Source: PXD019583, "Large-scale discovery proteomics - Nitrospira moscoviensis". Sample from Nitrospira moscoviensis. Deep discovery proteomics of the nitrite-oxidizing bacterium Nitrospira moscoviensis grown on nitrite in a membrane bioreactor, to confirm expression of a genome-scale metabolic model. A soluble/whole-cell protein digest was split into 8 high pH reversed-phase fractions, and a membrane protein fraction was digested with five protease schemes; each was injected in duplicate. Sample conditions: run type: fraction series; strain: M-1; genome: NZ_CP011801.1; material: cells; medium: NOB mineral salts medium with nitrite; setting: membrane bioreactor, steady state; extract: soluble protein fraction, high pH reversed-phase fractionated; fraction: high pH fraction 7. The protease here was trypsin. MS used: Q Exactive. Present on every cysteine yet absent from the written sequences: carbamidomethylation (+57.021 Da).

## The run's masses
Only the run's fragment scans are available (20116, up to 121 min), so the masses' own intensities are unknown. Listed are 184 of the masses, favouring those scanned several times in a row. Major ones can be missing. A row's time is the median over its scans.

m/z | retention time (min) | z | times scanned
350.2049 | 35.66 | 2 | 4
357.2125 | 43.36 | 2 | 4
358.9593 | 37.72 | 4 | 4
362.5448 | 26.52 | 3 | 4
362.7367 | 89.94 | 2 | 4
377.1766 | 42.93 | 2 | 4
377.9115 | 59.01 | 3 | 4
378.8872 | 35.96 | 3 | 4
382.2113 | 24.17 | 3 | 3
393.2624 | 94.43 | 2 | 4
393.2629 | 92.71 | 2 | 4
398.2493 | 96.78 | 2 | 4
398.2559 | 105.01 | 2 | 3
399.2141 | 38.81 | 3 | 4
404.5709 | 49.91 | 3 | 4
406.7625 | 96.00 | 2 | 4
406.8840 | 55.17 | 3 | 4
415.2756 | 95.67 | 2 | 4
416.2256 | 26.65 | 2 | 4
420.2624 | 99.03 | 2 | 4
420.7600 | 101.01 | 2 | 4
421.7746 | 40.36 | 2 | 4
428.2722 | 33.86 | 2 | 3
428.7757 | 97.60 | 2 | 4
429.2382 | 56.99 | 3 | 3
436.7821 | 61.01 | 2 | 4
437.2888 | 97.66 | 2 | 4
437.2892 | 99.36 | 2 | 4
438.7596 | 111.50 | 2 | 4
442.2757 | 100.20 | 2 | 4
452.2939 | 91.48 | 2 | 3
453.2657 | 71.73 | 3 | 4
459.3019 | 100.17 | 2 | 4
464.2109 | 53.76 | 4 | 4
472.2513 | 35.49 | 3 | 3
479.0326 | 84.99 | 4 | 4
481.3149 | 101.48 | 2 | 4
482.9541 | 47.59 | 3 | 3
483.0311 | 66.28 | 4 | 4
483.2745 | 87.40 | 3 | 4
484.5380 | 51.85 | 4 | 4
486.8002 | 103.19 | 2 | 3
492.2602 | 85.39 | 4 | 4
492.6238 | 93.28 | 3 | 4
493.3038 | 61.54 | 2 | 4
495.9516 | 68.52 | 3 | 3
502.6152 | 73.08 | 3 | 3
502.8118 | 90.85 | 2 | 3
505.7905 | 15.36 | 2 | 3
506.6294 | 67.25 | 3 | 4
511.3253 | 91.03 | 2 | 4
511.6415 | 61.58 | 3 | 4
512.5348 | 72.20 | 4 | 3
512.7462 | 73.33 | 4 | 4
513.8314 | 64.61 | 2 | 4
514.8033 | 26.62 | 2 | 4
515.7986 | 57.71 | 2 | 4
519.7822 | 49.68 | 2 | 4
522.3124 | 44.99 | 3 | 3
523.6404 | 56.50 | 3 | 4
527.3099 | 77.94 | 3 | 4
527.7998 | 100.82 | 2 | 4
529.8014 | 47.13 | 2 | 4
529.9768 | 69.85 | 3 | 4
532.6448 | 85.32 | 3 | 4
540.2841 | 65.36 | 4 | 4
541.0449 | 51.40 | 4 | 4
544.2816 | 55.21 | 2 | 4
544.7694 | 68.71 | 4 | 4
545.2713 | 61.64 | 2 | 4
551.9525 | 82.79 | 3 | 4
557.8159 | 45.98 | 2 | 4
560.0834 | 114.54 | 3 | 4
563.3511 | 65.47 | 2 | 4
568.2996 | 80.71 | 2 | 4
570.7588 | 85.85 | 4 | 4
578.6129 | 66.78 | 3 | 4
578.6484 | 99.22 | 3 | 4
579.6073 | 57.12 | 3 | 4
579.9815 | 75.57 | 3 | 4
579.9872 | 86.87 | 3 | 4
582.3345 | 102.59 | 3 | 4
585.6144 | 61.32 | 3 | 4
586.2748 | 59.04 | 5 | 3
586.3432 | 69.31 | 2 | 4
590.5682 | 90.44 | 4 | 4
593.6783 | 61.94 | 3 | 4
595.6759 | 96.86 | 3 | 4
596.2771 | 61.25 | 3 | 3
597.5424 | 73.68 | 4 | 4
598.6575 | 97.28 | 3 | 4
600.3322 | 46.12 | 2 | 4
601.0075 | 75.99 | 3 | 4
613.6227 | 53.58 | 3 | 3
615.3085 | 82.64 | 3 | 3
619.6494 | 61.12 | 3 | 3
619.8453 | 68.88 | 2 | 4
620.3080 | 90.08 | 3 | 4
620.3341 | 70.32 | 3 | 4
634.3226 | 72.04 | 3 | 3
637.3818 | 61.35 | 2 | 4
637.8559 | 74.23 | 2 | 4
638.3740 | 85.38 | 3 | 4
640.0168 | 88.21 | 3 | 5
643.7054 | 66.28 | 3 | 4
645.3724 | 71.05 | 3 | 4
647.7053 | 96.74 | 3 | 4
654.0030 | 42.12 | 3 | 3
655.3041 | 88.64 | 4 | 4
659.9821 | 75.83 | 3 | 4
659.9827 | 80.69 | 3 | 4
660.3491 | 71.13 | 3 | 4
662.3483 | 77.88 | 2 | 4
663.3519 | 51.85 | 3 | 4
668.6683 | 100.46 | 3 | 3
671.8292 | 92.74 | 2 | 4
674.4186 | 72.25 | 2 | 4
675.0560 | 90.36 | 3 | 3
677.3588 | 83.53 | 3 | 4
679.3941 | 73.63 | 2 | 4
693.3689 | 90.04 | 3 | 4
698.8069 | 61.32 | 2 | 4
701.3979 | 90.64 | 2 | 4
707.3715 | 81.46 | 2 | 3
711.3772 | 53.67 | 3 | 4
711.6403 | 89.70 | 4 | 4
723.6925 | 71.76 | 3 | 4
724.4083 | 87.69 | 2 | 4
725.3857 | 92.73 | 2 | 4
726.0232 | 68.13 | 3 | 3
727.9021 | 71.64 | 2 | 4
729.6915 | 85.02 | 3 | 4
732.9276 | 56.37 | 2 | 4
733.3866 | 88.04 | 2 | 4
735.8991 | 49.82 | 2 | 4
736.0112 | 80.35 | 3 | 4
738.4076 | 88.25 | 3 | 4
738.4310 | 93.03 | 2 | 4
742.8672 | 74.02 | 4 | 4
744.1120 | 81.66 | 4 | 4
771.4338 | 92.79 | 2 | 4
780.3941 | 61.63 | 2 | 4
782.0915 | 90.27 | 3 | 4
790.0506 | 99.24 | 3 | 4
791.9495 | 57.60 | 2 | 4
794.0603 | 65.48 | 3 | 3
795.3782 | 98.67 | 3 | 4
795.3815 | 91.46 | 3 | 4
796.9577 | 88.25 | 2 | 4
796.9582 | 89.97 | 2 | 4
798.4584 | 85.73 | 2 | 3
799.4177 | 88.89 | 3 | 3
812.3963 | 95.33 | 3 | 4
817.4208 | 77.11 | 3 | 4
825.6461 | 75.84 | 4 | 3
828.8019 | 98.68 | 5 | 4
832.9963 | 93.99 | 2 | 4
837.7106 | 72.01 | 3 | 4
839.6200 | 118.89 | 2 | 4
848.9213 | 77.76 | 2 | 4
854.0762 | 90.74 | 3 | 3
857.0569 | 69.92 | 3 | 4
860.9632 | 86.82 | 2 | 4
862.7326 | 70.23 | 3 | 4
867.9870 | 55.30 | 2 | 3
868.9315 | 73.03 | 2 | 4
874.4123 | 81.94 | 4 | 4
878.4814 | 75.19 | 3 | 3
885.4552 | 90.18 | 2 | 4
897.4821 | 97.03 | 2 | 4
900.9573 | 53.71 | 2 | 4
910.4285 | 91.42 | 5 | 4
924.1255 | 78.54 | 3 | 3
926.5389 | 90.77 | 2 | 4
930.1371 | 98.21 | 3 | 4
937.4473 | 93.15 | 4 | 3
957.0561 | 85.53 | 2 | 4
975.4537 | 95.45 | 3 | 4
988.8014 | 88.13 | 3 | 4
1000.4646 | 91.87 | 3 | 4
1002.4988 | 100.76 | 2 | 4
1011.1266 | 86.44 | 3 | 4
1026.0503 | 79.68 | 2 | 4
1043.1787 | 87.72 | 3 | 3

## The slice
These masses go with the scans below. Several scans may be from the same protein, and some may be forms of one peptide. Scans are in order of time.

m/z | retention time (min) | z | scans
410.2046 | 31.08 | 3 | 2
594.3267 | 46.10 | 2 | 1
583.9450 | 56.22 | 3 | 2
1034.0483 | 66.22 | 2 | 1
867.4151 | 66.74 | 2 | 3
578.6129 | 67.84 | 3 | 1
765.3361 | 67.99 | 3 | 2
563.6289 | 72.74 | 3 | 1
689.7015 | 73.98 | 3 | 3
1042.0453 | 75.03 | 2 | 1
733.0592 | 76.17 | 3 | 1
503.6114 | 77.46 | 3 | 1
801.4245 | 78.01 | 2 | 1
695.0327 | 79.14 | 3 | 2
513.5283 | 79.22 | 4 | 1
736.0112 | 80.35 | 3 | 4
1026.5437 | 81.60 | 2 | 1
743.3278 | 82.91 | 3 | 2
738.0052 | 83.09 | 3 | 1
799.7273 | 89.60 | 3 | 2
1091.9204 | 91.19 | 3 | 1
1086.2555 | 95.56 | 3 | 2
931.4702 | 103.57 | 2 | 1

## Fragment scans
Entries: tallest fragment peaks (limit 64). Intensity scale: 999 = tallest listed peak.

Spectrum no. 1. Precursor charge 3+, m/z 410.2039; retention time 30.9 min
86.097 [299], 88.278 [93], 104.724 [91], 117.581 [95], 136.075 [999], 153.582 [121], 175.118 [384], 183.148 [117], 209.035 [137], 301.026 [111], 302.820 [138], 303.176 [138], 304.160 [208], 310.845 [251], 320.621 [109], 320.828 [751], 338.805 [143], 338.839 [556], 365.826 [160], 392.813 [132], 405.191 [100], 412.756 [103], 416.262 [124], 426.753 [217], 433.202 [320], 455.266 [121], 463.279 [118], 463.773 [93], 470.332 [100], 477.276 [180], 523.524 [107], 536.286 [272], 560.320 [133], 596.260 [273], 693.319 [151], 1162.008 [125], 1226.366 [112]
Assigned peaks: 136.075 [immonium Y], 175.118 [y1], 433.202 [y3], 86.097 [immonium L/I], 596.260 [y4], 536.286 [b4], 304.160 [y2], 693.319 [y5]
Proposed sequence: KMLYPYEER
Certainty: 99%
Close rivals: none found

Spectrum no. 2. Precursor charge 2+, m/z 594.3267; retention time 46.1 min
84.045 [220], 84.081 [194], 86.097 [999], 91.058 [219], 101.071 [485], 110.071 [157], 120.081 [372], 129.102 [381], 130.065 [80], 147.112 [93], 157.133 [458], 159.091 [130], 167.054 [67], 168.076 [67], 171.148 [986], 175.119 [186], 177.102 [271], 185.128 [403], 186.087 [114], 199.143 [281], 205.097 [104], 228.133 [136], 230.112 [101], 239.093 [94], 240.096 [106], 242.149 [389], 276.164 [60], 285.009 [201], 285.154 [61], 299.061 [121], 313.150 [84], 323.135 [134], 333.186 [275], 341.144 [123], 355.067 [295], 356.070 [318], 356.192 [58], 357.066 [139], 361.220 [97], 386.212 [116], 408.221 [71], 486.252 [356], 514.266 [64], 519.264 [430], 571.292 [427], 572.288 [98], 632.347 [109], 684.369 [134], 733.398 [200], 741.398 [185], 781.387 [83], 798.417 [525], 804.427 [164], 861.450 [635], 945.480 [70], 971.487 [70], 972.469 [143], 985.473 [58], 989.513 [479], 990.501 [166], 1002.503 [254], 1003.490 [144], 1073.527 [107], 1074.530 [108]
Assigned peaks: 86.097 [immonium L/I], 171.148 [a2], 861.450 [y8], 101.071 [immonium Q], 989.513 [y9], 519.264 [y4], 486.252 [y9-18^2], 199.143 [b2], 333.186 [y3], 84.045 [immonium Q-17], 733.398 [y6], 175.119 [y1], 804.427 [y7], 972.469 [y9-17], 159.091 [immonium W], 632.347 [y5], 230.112 [int. GAT], 971.487 [y9-18], 285.154 [int. VQG], 276.164 [y2], 356.192 [int. VQGA]
Proposed sequence: VVQGATLWGTR
Certainty: 99%
Close rivals: none found

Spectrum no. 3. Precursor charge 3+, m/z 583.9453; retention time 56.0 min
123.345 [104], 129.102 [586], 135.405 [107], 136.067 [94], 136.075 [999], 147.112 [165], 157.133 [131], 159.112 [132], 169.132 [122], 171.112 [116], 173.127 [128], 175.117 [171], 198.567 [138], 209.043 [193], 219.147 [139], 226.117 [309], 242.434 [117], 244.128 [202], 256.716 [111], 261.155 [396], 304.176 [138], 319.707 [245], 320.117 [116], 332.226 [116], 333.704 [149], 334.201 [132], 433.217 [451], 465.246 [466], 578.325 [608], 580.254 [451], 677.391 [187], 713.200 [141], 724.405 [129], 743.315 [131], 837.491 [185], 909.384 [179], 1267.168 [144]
Assigned peaks: 136.075 [immonium Y], 578.325 [y5], 129.102 [y1-18], 465.246 [y4], 580.254 [b4], 433.217 [b3], 261.155 [y2], 244.128 [y2-17], 677.391 [y6], 147.112 [y1], 304.176 [b2], 743.315 [b5], 171.112 [int. LG]
Proposed sequence: RFEM(+15.99)YNDTVLGFNK
Certainty: 99%
Close rivals: none found

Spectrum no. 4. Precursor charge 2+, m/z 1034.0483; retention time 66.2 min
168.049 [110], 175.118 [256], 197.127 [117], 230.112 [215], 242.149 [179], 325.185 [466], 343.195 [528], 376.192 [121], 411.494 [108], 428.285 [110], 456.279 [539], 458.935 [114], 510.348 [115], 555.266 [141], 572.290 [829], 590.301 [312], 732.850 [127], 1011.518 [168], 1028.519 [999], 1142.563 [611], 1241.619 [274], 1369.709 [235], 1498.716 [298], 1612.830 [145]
Assigned peaks: 1028.519 [y9], 572.290 [y4-18], 1142.563 [y10], 456.279 [b4], 343.195 [b3], 325.185 [b3-18], 590.301 [y4], 1498.716 [y13], 1241.619 [y11], 175.118 [y1], 230.112 [int. TQ], 242.149 [int. QL], 197.127 [b2-18], 428.285 [a4]
Proposed sequence: ITQLIEQVNPGGQVW(+15.99)NVR
Certainty: 70%
Close rivals: none found

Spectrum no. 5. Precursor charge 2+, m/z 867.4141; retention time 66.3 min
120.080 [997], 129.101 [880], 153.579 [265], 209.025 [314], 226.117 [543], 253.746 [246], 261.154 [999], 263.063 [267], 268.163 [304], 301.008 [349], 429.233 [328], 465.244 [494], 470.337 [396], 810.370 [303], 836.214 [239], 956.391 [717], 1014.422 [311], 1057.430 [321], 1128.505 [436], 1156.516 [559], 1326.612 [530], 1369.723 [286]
Assigned peaks: 261.154 [y2], 120.080 [immonium F], 129.101 [y1-18], 956.391 [b7], 1156.516 [b9], 1326.612 [b11], 465.244 [y4], 1128.505 [a9], 429.233 [int. DTVL], 1057.430 [b8]
Proposed sequence: RFEMYNDTVLGFNK
Certainty: 90%
Close rivals: none found

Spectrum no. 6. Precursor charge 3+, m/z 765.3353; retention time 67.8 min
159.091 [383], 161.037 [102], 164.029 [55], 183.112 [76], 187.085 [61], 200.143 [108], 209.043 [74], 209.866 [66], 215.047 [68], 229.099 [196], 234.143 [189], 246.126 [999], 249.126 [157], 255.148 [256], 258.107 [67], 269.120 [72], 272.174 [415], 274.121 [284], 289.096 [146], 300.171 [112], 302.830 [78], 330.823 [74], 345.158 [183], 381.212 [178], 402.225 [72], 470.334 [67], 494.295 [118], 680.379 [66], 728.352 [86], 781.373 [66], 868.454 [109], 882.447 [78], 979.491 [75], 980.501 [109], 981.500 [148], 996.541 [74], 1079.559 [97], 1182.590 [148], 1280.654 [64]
Assigned peaks: 246.126 [a2], 272.174 [int. WL-28], 159.091 [immonium W], 274.121 [b2], 234.143 [y2], 345.158 [b3], 381.212 [y3], 289.096 [int. CQ], 494.295 [y4], 300.171 [int. WL], 868.454 [y7], 996.541 [y8], 680.379 [y5]
Proposed sequence: CLACQTCSMADKSTWLFSK
Certainty: 90%
Close rivals: none found

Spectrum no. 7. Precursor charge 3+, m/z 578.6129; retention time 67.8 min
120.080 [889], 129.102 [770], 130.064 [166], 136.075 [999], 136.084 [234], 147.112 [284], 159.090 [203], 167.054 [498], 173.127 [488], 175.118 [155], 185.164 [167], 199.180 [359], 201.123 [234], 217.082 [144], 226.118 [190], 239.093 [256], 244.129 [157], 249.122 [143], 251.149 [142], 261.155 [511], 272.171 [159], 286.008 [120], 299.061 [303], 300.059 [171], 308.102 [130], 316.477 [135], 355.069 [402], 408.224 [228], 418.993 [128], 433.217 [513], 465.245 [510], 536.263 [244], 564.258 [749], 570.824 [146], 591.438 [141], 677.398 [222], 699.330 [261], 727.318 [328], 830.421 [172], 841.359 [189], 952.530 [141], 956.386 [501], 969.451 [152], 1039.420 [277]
The same neutral mass as scan 5, at another charge, but 2 min later. Recurring here: scan 5's b7, y2 and y4.
Assigned peaks: 136.075 [immonium Y], 120.080 [immonium F], 129.102 [y1-18], 564.258 [b4], 433.217 [b3], 261.155 [y2], 465.245 [y4], 956.386 [b7], 173.127 [int. TV-28], 727.318 [b5], 147.112 [y1], 1039.420 [b8-18], 699.330 [a5], 536.263 [a4], 201.123 [int. TV], 408.224 [y3], 677.398 [y6], 841.359 [b6], 244.129 [y2-17], 217.082 [int. DT]
Proposed sequence: RFEMYNDTVLGFNK
Certainty: 99%
Close rivals: none found

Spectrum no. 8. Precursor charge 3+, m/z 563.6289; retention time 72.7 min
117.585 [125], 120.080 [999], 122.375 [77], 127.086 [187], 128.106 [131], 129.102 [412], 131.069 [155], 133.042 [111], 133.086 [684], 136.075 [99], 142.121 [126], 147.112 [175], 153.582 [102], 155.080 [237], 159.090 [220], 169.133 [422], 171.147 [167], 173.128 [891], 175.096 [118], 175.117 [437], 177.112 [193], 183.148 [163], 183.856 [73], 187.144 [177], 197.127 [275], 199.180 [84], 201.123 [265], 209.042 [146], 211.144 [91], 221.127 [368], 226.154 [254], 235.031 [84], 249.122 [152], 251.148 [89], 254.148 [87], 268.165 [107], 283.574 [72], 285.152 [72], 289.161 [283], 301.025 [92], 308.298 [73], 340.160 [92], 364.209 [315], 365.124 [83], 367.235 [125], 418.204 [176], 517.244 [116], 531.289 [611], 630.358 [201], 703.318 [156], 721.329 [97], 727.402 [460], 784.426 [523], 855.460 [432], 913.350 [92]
Assigned peaks: 120.080 [immonium F], 531.289 [y4], 784.426 [y7], 727.402 [y6], 175.117 [y1], 855.460 [y8], 364.209 [y6^2], 289.161 [y2], 197.127 [b2-18], 155.080 [int. GP], 630.358 [y5], 127.086 [int. GP-28], 187.144 [a2], 418.204 [y3], 703.318 [b7-18], 367.235 [int. GPVI], 517.244 [b5], 133.042 [immonium C(cam)], 268.165 [b3-18], 721.329 [b7], 254.148 [int. GPV], 365.124 [int. CFG]
Proposed sequence: LTAACFGIAGPVIENR
Certainty: 99%
Close rivals: none found

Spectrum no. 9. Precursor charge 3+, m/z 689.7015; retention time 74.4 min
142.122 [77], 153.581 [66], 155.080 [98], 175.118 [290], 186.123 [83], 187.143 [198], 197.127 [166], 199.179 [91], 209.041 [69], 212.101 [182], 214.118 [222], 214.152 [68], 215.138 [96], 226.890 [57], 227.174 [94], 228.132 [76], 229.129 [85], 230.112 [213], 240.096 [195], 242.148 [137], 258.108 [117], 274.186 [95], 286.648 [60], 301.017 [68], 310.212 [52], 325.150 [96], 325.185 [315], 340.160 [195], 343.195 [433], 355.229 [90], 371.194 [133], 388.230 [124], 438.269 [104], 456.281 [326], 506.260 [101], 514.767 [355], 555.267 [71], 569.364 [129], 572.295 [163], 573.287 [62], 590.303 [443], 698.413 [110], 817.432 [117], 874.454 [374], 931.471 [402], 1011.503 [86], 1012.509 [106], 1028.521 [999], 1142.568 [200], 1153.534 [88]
Assigned peaks: 1028.521 [y9], 590.303 [y4], 343.195 [b3], 931.471 [y8], 874.454 [y7], 514.767 [y9^2], 456.281 [b4], 325.185 [b3-18], 175.118 [y1], 214.118 [int. VN], 230.112 [int. TQ], 1142.568 [y10], 187.143 [a2], 340.160 [int. PGGQ], 240.096 [int. EQ-18], 212.101 [int. NP], 197.127 [b2-18], 572.295 [y4-18], 242.148 [int. QL], 371.194 [int. IEQ], 569.364 [b5], 388.230 [y3], 817.432 [y6], 258.108 [int. EQ], 698.413 [b6], 1012.509 [y9-17 13C], 438.269 [b4-18], 506.260 [y9-17^2], 155.080 [int. PG], 215.138 [b2], 274.186 [y2], 227.174 [int. LI], 199.179 [int. LI-28], 1011.503 [y9-17], 186.123 [int. VN-28], 228.132 [int. QV], 214.152 [int. QL-28], 573.287 [y4-17]
Proposed sequence: ITQLIEQVNPGGQVW(+15.99)NVR
Certainty: 90%
Close rivals: none found

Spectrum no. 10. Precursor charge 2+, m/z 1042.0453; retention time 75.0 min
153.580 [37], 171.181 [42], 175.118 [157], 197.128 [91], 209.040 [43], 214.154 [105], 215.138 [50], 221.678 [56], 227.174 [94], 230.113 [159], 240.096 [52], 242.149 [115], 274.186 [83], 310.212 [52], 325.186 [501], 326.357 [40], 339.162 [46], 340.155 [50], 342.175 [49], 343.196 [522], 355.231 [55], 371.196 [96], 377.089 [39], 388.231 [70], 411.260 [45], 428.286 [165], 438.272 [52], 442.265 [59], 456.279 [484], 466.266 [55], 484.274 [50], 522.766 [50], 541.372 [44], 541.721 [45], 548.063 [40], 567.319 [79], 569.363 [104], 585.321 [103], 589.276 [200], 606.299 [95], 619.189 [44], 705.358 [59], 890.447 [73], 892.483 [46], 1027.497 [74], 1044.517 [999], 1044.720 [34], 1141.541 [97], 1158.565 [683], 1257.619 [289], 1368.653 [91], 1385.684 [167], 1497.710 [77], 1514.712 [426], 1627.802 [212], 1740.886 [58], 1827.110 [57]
Relative to scan 9, this peptide measures about 15.99 Da heavier. Shared peaks include that scan's b2, b3, b4, b5, y1, y2 and y3. Shifted by that mass, divided by the ion's charge: that scan's y4 to 606.299, y7 to 890.447, y9 to 1044.517, y9^2 to 522.766, y10 to 1158.565.
Assigned peaks: 1044.517 [y9], 1158.565 [y10], 343.196 [b3], 325.186 [b3-18], 456.279 [b4], 1514.712 [y13], 1257.619 [y11], 1627.802 [y14], 589.276 [y4-17], 1385.684 [y12], 428.286 [a4], 230.113 [int. TQ], 175.118 [y1], 242.149 [int. QL], 214.154 [int. QL-28], 569.363 [b5], 1141.541 [y10-17], 606.299 [y4], 227.174 [int. LI], 197.128 [b2-18], 1368.653 [y12-17], 274.186 [y2], 1497.710 [y13-17], 1027.497 [y9-17], 890.447 [y7], 388.231 [y3], 705.358 [y5], 1740.886 [y15], 355.231 [int. QLI], 438.272 [b4-18], 484.274 [int. QLIE], 215.138 [b2], 522.766 [y9^2], 342.175 [int. QVN], 541.372 [a5]
Proposed sequence: ITQLIEQVNPGGQVW(+31.99)NVR
Certainty: 90%
Close rivals: none found

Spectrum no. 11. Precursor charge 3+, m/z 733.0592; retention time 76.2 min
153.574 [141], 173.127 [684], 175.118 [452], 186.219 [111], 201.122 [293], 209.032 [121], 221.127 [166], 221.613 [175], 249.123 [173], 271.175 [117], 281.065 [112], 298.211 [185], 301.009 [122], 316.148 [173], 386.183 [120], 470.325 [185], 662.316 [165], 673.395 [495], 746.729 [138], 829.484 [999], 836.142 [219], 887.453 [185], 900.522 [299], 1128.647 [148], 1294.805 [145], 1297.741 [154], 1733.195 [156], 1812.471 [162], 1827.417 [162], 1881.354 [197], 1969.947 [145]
Assigned peaks: 829.484 [y8], 173.127 [a2], 673.395 [y6], 175.118 [y1], 900.522 [y9], 201.122 [b2], 298.211 [int. IAL], 316.148 [b3], 249.123 [int. TF], 221.127 [int. TF-28], 1297.741 [y13], 386.183 [int. TFH], 271.175 [y2-17]
Proposed sequence: LSDAQTFHAVNLAGVSNIALR
Certainty: 90%
Close rivals: none found

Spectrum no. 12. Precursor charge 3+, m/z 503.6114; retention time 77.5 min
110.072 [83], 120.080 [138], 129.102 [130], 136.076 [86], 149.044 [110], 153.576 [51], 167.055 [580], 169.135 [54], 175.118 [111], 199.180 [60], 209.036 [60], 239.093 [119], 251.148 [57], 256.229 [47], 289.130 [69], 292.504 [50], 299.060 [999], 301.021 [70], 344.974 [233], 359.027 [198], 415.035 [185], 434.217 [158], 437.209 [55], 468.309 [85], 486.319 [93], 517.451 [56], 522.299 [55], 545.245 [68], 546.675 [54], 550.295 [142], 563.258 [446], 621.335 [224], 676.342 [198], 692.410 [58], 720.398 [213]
Assigned peaks: 563.258 [y4], 621.335 [b6], 720.398 [b7], 676.342 [y5], 434.217 [y3], 550.295 [b5], 175.118 [y1], 110.072 [immonium H], 289.130 [y2-17], 545.245 [y4-18], 692.410 [a7], 437.209 [b4], 522.299 [a5]
Proposed sequence: GELHLAVLIEQMR
Certainty: 99%
Close rivals: none found

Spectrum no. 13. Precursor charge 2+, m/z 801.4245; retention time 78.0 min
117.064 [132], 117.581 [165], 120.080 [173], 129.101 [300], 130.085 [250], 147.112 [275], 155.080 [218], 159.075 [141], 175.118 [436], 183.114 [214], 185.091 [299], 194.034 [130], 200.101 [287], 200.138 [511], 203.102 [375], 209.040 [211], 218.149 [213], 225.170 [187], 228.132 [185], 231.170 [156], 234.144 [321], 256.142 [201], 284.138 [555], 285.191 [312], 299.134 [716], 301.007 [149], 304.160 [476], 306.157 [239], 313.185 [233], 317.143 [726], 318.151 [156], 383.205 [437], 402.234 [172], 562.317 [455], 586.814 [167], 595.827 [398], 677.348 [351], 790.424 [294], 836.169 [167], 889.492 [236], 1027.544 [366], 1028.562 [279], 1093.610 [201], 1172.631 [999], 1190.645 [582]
Assigned peaks: 1172.631 [y11], 317.143 [b3], 299.134 [b3-18], 200.138 [y2-18], 562.317 [y6], 383.205 [int. PWV], 203.102 [b2], 677.348 [y7], 129.101 [y1-18], 185.091 [b2-18], 790.424 [y8], 147.112 [y1], 130.085 [y1-17], 889.492 [y9], 218.149 [y2], 586.814 [y11^2]
Proposed sequence: TTNLPWVIDGSSIAK
Certainty: 99%
Close rivals: none found

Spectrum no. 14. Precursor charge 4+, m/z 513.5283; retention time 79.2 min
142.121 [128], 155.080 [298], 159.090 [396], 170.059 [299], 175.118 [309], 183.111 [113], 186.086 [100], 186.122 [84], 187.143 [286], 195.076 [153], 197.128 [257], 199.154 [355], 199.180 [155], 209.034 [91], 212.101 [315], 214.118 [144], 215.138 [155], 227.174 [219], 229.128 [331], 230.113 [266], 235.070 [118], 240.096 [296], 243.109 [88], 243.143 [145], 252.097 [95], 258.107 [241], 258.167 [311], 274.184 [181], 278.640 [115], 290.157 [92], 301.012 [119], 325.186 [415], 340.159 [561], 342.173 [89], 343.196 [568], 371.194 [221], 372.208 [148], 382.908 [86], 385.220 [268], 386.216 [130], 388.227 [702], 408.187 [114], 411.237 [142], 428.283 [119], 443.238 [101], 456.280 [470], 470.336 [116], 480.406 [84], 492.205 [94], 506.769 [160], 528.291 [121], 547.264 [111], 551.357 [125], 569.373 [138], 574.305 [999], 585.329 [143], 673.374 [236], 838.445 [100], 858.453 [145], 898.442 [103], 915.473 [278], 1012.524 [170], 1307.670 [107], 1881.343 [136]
Relative to scan 9, the neutral mass is about 16.00 Da lighter. Recurring here: scan 9's b2, b3, b4, y1, y2 and y3. Moved by the same mass, divided by the ion's charge: scan 9's y4 to 574.305, y7 to 858.453, y8 to 915.473, y9 to 1012.524, y9^2 to 506.769.
Assigned peaks: 574.305 [y4], 388.227 [y3], 343.196 [b3], 340.159 [int. PGGQ], 456.280 [b4], 325.186 [b3-18], 159.090 [immonium W], 212.101 [int. NP], 175.118 [y1], 155.080 [int. PG], 240.096 [int. EQ-18], 187.143 [a2], 915.473 [y8], 230.113 [int. TQ], 197.128 [b2-18], 258.107 [int. EQ], 673.374 [y5], 227.174 [int. LI], 274.184 [y2], 1012.524 [y9], 506.769 [y9^2], 199.180 [int. LI-28], 215.138 [b2], 858.453 [y7], 214.118 [int. VN], 551.357 [b5-18], 428.283 [a4], 898.442 [y8-17], 186.086 [int. GQ], 342.173 [int. QVN], 243.109 [int. GGQ], 186.122 [int. VN-28]
Proposed sequence: ITQLIEQVNPGGQVWNVR
Certainty: 99%
Close rivals: none found

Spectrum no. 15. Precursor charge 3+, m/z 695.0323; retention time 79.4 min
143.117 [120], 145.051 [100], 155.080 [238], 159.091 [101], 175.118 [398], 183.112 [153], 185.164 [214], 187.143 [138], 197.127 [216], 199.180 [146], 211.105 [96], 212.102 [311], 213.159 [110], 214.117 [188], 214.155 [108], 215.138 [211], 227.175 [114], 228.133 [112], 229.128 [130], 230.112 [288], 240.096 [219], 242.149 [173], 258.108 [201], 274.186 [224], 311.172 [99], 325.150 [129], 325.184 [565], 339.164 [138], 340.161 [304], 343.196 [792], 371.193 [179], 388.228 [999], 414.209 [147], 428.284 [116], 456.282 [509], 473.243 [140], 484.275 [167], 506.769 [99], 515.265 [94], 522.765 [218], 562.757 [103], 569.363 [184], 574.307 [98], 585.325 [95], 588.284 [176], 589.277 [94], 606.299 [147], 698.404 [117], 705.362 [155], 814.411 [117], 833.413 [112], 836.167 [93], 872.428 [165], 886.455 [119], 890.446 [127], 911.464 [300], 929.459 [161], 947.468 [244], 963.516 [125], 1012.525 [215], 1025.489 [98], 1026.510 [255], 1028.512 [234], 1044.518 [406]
Same neutral mass as scan 10, in a different charge state, but 4 min later. The peaks in common include scan 10's y1, y2, y3, y4, y5, y7, y9 and y9^2.
Assigned peaks: 388.228 [y3], 343.196 [b3], 325.184 [b3-18], 456.282 [b4], 1044.518 [y9], 175.118 [y1], 212.102 [int. NP], 340.161 [int. PGGQ], 230.112 [int. TQ], 947.468 [y8], 155.080 [int. PG], 274.186 [y2], 240.096 [int. EQ-18], 522.765 [y9^2], 197.127 [b2-18], 215.138 [b2], 258.108 [int. EQ], 214.117 [int. VN], 569.363 [b5], 371.193 [int. IEQ], 588.284 [y4-18], 242.149 [int. QL], 484.275 [int. QLIE], 705.362 [y5], 606.299 [y4], 199.180 [int. LI-28], 187.143 [a2], 890.446 [y7], 814.411 [y14^2], 698.404 [b6], 428.284 [a4], 227.175 [int. LI], 228.133 [int. QV], 833.413 [y6], 214.155 [int. QL-28], 159.091 [immonium W], 311.172 [int. VNP], 589.277 [y4-17]
Proposed sequence: ITQLIEQVNPGGQVW(+31.99)NVR
Certainty: 90%
Close rivals: none found

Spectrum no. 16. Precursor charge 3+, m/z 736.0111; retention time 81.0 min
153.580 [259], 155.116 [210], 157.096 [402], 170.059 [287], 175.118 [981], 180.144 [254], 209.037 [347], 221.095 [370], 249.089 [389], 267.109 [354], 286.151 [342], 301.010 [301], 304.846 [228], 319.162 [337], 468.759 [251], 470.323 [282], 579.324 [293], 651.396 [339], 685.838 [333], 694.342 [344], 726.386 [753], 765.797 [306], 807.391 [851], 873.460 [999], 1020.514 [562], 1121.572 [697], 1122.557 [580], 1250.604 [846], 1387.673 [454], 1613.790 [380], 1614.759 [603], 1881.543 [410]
Assigned peaks: 873.460 [y6], 175.118 [y1], 807.391 [y12^2], 1250.604 [y9], 726.386 [y5], 1121.572 [y8], 1020.514 [y7], 1387.673 [y10], 249.089 [b2], 1613.790 [y12], 221.095 [a2], 267.109 [int. EH], 694.342 [y10^2], 286.151 [y2-17], 685.838 [y10-17^2], 579.324 [y4]
Proposed sequence: M(+15.99)TGSSLPEHETFFFYLQR
Certainty: 99%
Close rivals: none found

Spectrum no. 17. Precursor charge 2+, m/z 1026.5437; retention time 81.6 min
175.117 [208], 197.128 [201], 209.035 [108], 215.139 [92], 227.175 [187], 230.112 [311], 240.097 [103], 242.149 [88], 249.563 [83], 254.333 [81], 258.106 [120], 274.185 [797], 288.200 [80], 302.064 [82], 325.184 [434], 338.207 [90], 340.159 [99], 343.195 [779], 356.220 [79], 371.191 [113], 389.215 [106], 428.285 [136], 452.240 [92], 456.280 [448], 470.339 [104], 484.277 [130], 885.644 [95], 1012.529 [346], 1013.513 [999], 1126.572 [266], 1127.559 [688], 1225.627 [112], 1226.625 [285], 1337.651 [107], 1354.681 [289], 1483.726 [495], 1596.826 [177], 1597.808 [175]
Against scan 14, the neutral mass is about 0.99 Da heavier. Shared peaks include scan 14's b2, b3, b4, y1 and y2. Moved by the same mass: scan 14's y3 to 389.215, y9 to 1013.513.
Assigned peaks: 1013.513 [y9], 274.185 [y2], 343.195 [b3], 1127.559 [y10], 1483.726 [y13], 456.280 [b4], 325.184 [b3-18], 230.112 [int. TQ], 1354.681 [y12], 1226.625 [y11], 175.117 [y1], 197.128 [b2-18], 227.175 [int. LI], 1596.826 [y14], 428.285 [a4], 484.277 [int. QLIE], 258.106 [int. EQ], 371.191 [int. IEQ], 1337.651 [y12-17], 389.215 [y3], 240.097 [int. EQ-18], 340.159 [int. PGGQ], 215.139 [b2], 338.207 [int. LIE-18], 242.149 [int. QL], 356.220 [int. LIE]
Proposed sequence: ITQLIEQVNPGGQVWN(+0.98)VR
Certainty: 98%
Close rivals: none found

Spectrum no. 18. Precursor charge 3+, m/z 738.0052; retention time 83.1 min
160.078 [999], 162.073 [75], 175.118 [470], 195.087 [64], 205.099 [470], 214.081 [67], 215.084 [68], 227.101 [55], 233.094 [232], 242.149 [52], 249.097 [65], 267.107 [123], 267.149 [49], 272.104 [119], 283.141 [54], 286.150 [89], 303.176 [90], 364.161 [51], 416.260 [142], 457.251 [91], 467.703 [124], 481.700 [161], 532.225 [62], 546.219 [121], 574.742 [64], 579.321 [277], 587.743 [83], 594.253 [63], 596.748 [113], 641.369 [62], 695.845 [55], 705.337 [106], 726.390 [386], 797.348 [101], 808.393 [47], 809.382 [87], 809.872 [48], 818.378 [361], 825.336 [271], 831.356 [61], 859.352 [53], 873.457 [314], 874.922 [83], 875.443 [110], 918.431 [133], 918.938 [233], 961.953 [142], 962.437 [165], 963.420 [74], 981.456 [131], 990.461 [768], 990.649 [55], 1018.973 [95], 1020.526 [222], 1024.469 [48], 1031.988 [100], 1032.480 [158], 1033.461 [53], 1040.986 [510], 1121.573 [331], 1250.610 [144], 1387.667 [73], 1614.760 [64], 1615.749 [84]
Against scan 16, this peptide measures about 5.98 Da heavier. Recurring here: scan 16's y1, y4, y5, y6, y7, y8, y9 and y10.
Assigned peaks: 990.461 [y16^2], 1040.986 [y17^2], 175.118 [y1], 205.099 [a2], 726.390 [y5], 818.378 [y12^2], 1121.573 [y8], 873.457 [y6], 579.321 [y4], 825.336 [b8], 918.938 [y14^2 13C], 233.094 [b2], 1020.526 [y7], 481.700 [b9^2], 1032.480 [y17-17^2], 1250.610 [y9], 416.260 [y3], 961.953 [y15^2], 918.431 [y14^2], 981.456 [y16-18^2], 267.107 [int. HE], 546.219 [b10^2], 272.104 [b3-18], 596.748 [b11^2], 797.348 [a8], 1031.988 [y17-18^2], 303.176 [y2], 286.150 [y2-17], 874.922 [y13^2], 587.743 [b11-18^2], 1387.667 [y10], 215.084 [b2-18], 249.097 [int. HE-18], 242.149 [int. LQ], 809.872 [y12-17^2]
Proposed sequence: MTGSSLPEHETFFFYLQR plus a sodium ion in place of a proton (+21.982 Da), site not determined
Certainty: 90%
Close rivals: none found

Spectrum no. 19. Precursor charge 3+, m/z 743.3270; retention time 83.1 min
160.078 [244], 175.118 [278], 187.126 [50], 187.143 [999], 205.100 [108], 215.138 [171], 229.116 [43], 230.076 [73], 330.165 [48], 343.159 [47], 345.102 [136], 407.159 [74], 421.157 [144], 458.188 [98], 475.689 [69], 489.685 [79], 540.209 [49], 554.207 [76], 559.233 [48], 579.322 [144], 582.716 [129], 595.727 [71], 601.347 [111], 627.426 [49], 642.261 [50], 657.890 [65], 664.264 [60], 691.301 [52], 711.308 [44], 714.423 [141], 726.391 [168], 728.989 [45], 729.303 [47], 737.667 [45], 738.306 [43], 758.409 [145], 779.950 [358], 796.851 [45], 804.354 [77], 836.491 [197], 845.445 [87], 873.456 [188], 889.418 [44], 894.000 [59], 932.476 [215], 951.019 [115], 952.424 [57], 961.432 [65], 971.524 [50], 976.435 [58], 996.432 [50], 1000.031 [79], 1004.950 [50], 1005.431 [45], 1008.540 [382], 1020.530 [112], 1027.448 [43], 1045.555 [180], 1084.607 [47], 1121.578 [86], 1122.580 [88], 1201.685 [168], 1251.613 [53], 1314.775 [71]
Assigned peaks: 175.118 [y1], 873.456 [y6], 726.391 [y5], 579.322 [y4], 1020.530 [y7], 205.100 [a2], 1122.580 [y8 13C], 1121.578 [y8], 489.685 [b9^2], 554.207 [b10^2], 595.727 [b11-18^2]
Proposed sequence: MTGSSLPEHETFFFYLQR with a calcium ion in place of two protons (+37.947 Da); the site is not settled
Certainty: 40%
Close rivals: none found

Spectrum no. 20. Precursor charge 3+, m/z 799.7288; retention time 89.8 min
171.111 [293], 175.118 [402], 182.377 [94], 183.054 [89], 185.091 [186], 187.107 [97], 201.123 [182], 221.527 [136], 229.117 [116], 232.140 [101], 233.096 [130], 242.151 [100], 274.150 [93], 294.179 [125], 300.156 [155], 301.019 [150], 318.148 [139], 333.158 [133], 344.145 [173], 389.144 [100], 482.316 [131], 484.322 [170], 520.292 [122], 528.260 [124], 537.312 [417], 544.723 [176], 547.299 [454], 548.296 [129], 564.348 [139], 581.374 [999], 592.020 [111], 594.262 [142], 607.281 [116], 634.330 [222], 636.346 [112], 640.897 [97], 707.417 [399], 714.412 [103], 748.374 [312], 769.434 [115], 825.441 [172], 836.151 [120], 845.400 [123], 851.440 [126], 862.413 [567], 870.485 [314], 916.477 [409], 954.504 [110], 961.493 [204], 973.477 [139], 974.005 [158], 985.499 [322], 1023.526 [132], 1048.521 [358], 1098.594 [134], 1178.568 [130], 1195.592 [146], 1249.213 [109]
Assigned peaks: 862.413 [y8], 547.299 [y5], 175.118 [y1], 1048.521 [y10], 748.374 [y7], 171.111 [b2], 634.330 [y6], 961.493 [y9], 825.441 [b8], 300.156 [int. AID], 1195.592 [y11], 1178.568 [y11-17], 528.260 [b5], 845.400 [y8-17], 232.140 [y2], 274.150 [y5^2]
Proposed sequence: VAIDEPTVQM(+15.99)TFSVNNSPFAGR selected as M+1
Certainty: 90%
Close rivals: none found

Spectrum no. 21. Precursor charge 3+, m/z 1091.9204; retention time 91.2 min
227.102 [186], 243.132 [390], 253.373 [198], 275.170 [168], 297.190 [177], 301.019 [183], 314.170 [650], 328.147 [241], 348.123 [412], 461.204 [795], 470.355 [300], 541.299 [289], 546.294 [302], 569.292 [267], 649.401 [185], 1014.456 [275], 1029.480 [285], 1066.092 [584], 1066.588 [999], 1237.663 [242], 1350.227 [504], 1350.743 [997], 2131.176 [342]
Assigned peaks: 1066.588 [y20^2 13C], 461.204 [b4], 314.170 [b3], 1066.092 [y20^2], 1350.227 [y26^2], 348.123 [int. EAM(+15.99)], 243.132 [b2], 2131.176 [y20], 1029.480 [b10], 569.292 [int. PETAGL], 328.147 [int. PET], 227.102 [int. PE], 275.170 [y2]
Proposed sequence: IEAM(+15.99)LPETAGLPVEAPRPPLPPFSVTTAVQK selected as M+1
Certainty: 60%
Close rivals: none found

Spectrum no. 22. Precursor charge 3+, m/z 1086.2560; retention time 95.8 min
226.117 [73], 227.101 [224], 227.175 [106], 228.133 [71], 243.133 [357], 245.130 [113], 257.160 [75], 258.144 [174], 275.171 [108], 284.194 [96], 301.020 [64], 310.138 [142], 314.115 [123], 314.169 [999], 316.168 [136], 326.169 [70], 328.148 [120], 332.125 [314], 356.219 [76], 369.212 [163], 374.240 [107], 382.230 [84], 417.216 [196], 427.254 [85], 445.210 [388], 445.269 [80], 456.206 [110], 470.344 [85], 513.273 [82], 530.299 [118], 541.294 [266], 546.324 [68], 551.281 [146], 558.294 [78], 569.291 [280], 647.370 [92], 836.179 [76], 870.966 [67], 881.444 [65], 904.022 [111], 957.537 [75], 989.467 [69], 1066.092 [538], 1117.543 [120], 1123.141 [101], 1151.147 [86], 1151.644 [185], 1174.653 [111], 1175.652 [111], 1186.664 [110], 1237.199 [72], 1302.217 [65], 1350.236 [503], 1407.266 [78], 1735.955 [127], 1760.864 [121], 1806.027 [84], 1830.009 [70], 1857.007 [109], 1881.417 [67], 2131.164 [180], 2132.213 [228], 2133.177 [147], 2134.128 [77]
Assigned peaks: 314.169 [b3], 1066.092 [y20^2], 1350.236 [y26^2], 445.210 [b4], 243.133 [b2], 332.125 [int. EAM], 569.291 [int. PETAGL], 227.101 [int. PE], 417.216 [a4], 1151.644 [y22^2 13C], 2131.164 [y20], 258.144 [y2-17], 310.138 [int. PET-18], 316.168 [int. AML], 314.115 [int. EAM-18], 328.148 [int. PET], 530.299 [y10-18^2], 245.130 [int. ML], 1175.652 [y11 13C], 1174.653 [y11], 1186.664 [y23^2], 456.206 [int. PETAG], 275.171 [y2], 374.240 [y3], 647.370 [y6], 1151.147 [y22^2], 1806.027 [y17], 445.269 [y4], 558.294 [b5], 257.160 [y2-18], 1237.199 [y24^2], 228.133 [int. VQ], 326.169 [int. PVE], 546.324 [y5]
Proposed sequence: IEAMLPETAGLPVEAPRPPLPPFSVTTAVQK
Certainty: 99%
Close rivals: none found

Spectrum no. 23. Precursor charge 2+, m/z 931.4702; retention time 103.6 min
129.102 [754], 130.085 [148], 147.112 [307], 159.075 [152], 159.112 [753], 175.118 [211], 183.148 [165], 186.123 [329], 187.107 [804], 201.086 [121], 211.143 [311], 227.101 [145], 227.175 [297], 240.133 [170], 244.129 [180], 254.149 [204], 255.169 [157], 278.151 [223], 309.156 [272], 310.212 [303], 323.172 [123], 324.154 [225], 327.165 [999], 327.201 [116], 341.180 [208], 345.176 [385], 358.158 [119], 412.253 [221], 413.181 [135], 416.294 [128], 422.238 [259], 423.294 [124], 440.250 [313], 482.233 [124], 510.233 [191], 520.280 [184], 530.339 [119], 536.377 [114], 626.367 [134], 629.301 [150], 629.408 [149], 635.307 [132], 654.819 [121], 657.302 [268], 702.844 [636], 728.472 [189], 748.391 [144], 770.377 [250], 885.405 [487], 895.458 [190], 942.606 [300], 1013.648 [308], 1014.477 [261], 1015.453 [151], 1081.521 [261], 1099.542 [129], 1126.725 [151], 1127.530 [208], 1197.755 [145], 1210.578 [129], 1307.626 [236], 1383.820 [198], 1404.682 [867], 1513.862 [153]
Assigned peaks: 327.165 [b4-18], 1404.682 [y11], 187.107 [b2], 129.102 [y1-18], 159.112 [a2], 702.844 [y11^2], 345.176 [b4], 440.250 [b5-18], 211.143 [int. LP], 147.112 [y1], 657.302 [int. PPEWF], 1307.626 [y10], 324.154 [int. PPE], 278.151 [y2], 510.233 [int. PPEW], 895.458 [y7], 520.280 [y4], 244.129 [b3], 183.148 [int. LP-28], 159.075 [int. GT], 130.085 [y1-17], 227.101 [int. PE], 748.391 [y6], 413.181 [int. PEW], 635.307 [y5], 1210.578 [y9], 358.158 [int. IDE]
Proposed sequence: SVGTLPPEWFIDELMK
Certainty: 99%
Close rivals: none found

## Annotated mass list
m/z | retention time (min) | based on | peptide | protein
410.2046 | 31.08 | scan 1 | KMLYPYEER | Putative Nitrite oxidoreductase, beta subunit (A0A0K2GJX9)
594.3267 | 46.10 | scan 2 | VVQGATLWGTR | prpD
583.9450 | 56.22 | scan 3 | RFEM(+15.99)YNDTVLGFNK | Putative Nitrite oxidoreductase, beta subunit (A0A0K2GJX9)
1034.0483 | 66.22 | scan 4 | ITQLIEQVNPGGQVW(+15.99)NVR (uncertain) | Putative Nitrite oxidoreductase, beta subunit (A0A0K2GJX9), if the peptide is right
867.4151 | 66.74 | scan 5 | RFEMYNDTVLGFNK | Putative Nitrite oxidoreductase, beta subunit (A0A0K2GJX9)
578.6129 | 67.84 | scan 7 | RFEMYNDTVLGFNK | Putative Nitrite oxidoreductase, beta subunit (A0A0K2GJX9)
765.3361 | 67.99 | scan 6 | CLACQTCSMADKSTWLFSK | Putative Nitrite oxidoreductase, beta subunit (A0A0K2GJX9)
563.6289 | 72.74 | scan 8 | LTAACFGIAGPVIENR | glk
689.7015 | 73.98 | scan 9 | ITQLIEQVNPGGQVW(+15.99)NVR | Putative Nitrite oxidoreductase, beta subunit (A0A0K2GJX9)
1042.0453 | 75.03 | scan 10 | ITQLIEQVNPGGQVW(+31.99)NVR | Putative Nitrite oxidoreductase, beta subunit (A0A0K2GJX9)
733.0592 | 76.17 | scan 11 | LSDAQTFHAVNLAGVSNIALR | prpD
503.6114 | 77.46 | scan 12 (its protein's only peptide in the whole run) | GELHLAVLIEQMR | bipA (rests on one peptide)
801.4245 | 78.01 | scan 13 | TTNLPWVIDGSSIAK | glk
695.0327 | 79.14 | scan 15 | ITQLIEQVNPGGQVW(+31.99)NVR | Putative Nitrite oxidoreductase, beta subunit (A0A0K2GJX9)
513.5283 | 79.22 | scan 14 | ITQLIEQVNPGGQVWNVR | Putative Nitrite oxidoreductase, beta subunit (A0A0K2GJX9)
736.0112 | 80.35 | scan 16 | M(+15.99)TGSSLPEHETFFFYLQR | Putative Nitrite oxidoreductase, beta subunit (A0A0K2GJX9)
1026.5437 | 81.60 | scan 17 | ITQLIEQVNPGGQVWN(+0.98)VR | Putative Nitrite oxidoreductase, beta subunit (A0A0K2GJX9)
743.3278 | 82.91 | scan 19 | MTGSSLPEHETFFFYLQR, carrying a calcium ion in place of two protons (+37.947 Da) at an undetermined site (only a guess) | Putative Nitrite oxidoreductase, beta subunit (A0A0K2GJX9), if the peptide is right
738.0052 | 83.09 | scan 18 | MTGSSLPEHETFFFYLQR with a sodium ion in place of a proton (+21.982 Da); the site is not settled | Putative Nitrite oxidoreductase, beta subunit (A0A0K2GJX9)
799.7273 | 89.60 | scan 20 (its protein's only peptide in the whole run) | VAIDEPTVQM(+15.99)TFSVNNSPFAGR selected as M+1 | bipA (rests on one peptide)
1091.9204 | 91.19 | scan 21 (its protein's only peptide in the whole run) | IEAM(+15.99)LPETAGLPVEAPRPPLPPFSVTTAVQK selected as M+1 (uncertain) | 50S ribosomal protein L21 (A0A0K2G9U1), if the peptide is right (rests on one peptide)
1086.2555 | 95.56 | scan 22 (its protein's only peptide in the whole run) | IEAMLPETAGLPVEAPRPPLPPFSVTTAVQK | 50S ribosomal protein L21 (A0A0K2G9U1) (rests on one peptide)
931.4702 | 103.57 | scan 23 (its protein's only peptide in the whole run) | SVGTLPPEWFIDELMK | Uncharacterized protein (A0A0K2GFZ0) (rests on one peptide)

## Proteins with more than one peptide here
- Scans 1, 3, 5, 6, 7, 9, 10, 14, 15, 16, 17 and 18: 5 peptides of Putative Nitrite oxidoreductase, beta subunit (NITMOv2_4533, A0A0K2GJX9). These scans cover residues 12-20, 35-53, 79-96, 167-184 and 391-404 of its 429 residues. Scans 4 and 19 may belong here too.
- Scans 2 and 11: 2 peptides of 2-methylcitrate dehydratase (prpD, A0A0K2G6A2). These scans cover residues 58-68 and 167-187 of its 475 residues.
- Scans 8 and 13: 2 peptides of Glucokinase (glk, A0A0K2G7X1). These scans cover residues 79-94 and 97-111 of its 355 residues.
- Scans 12 and 20: 2 peptides of Large ribosomal subunit assembly factor BipA (bipA, A0A0K2GJ89). These scans cover residues 309-330 and 371-383 of its 618 residues.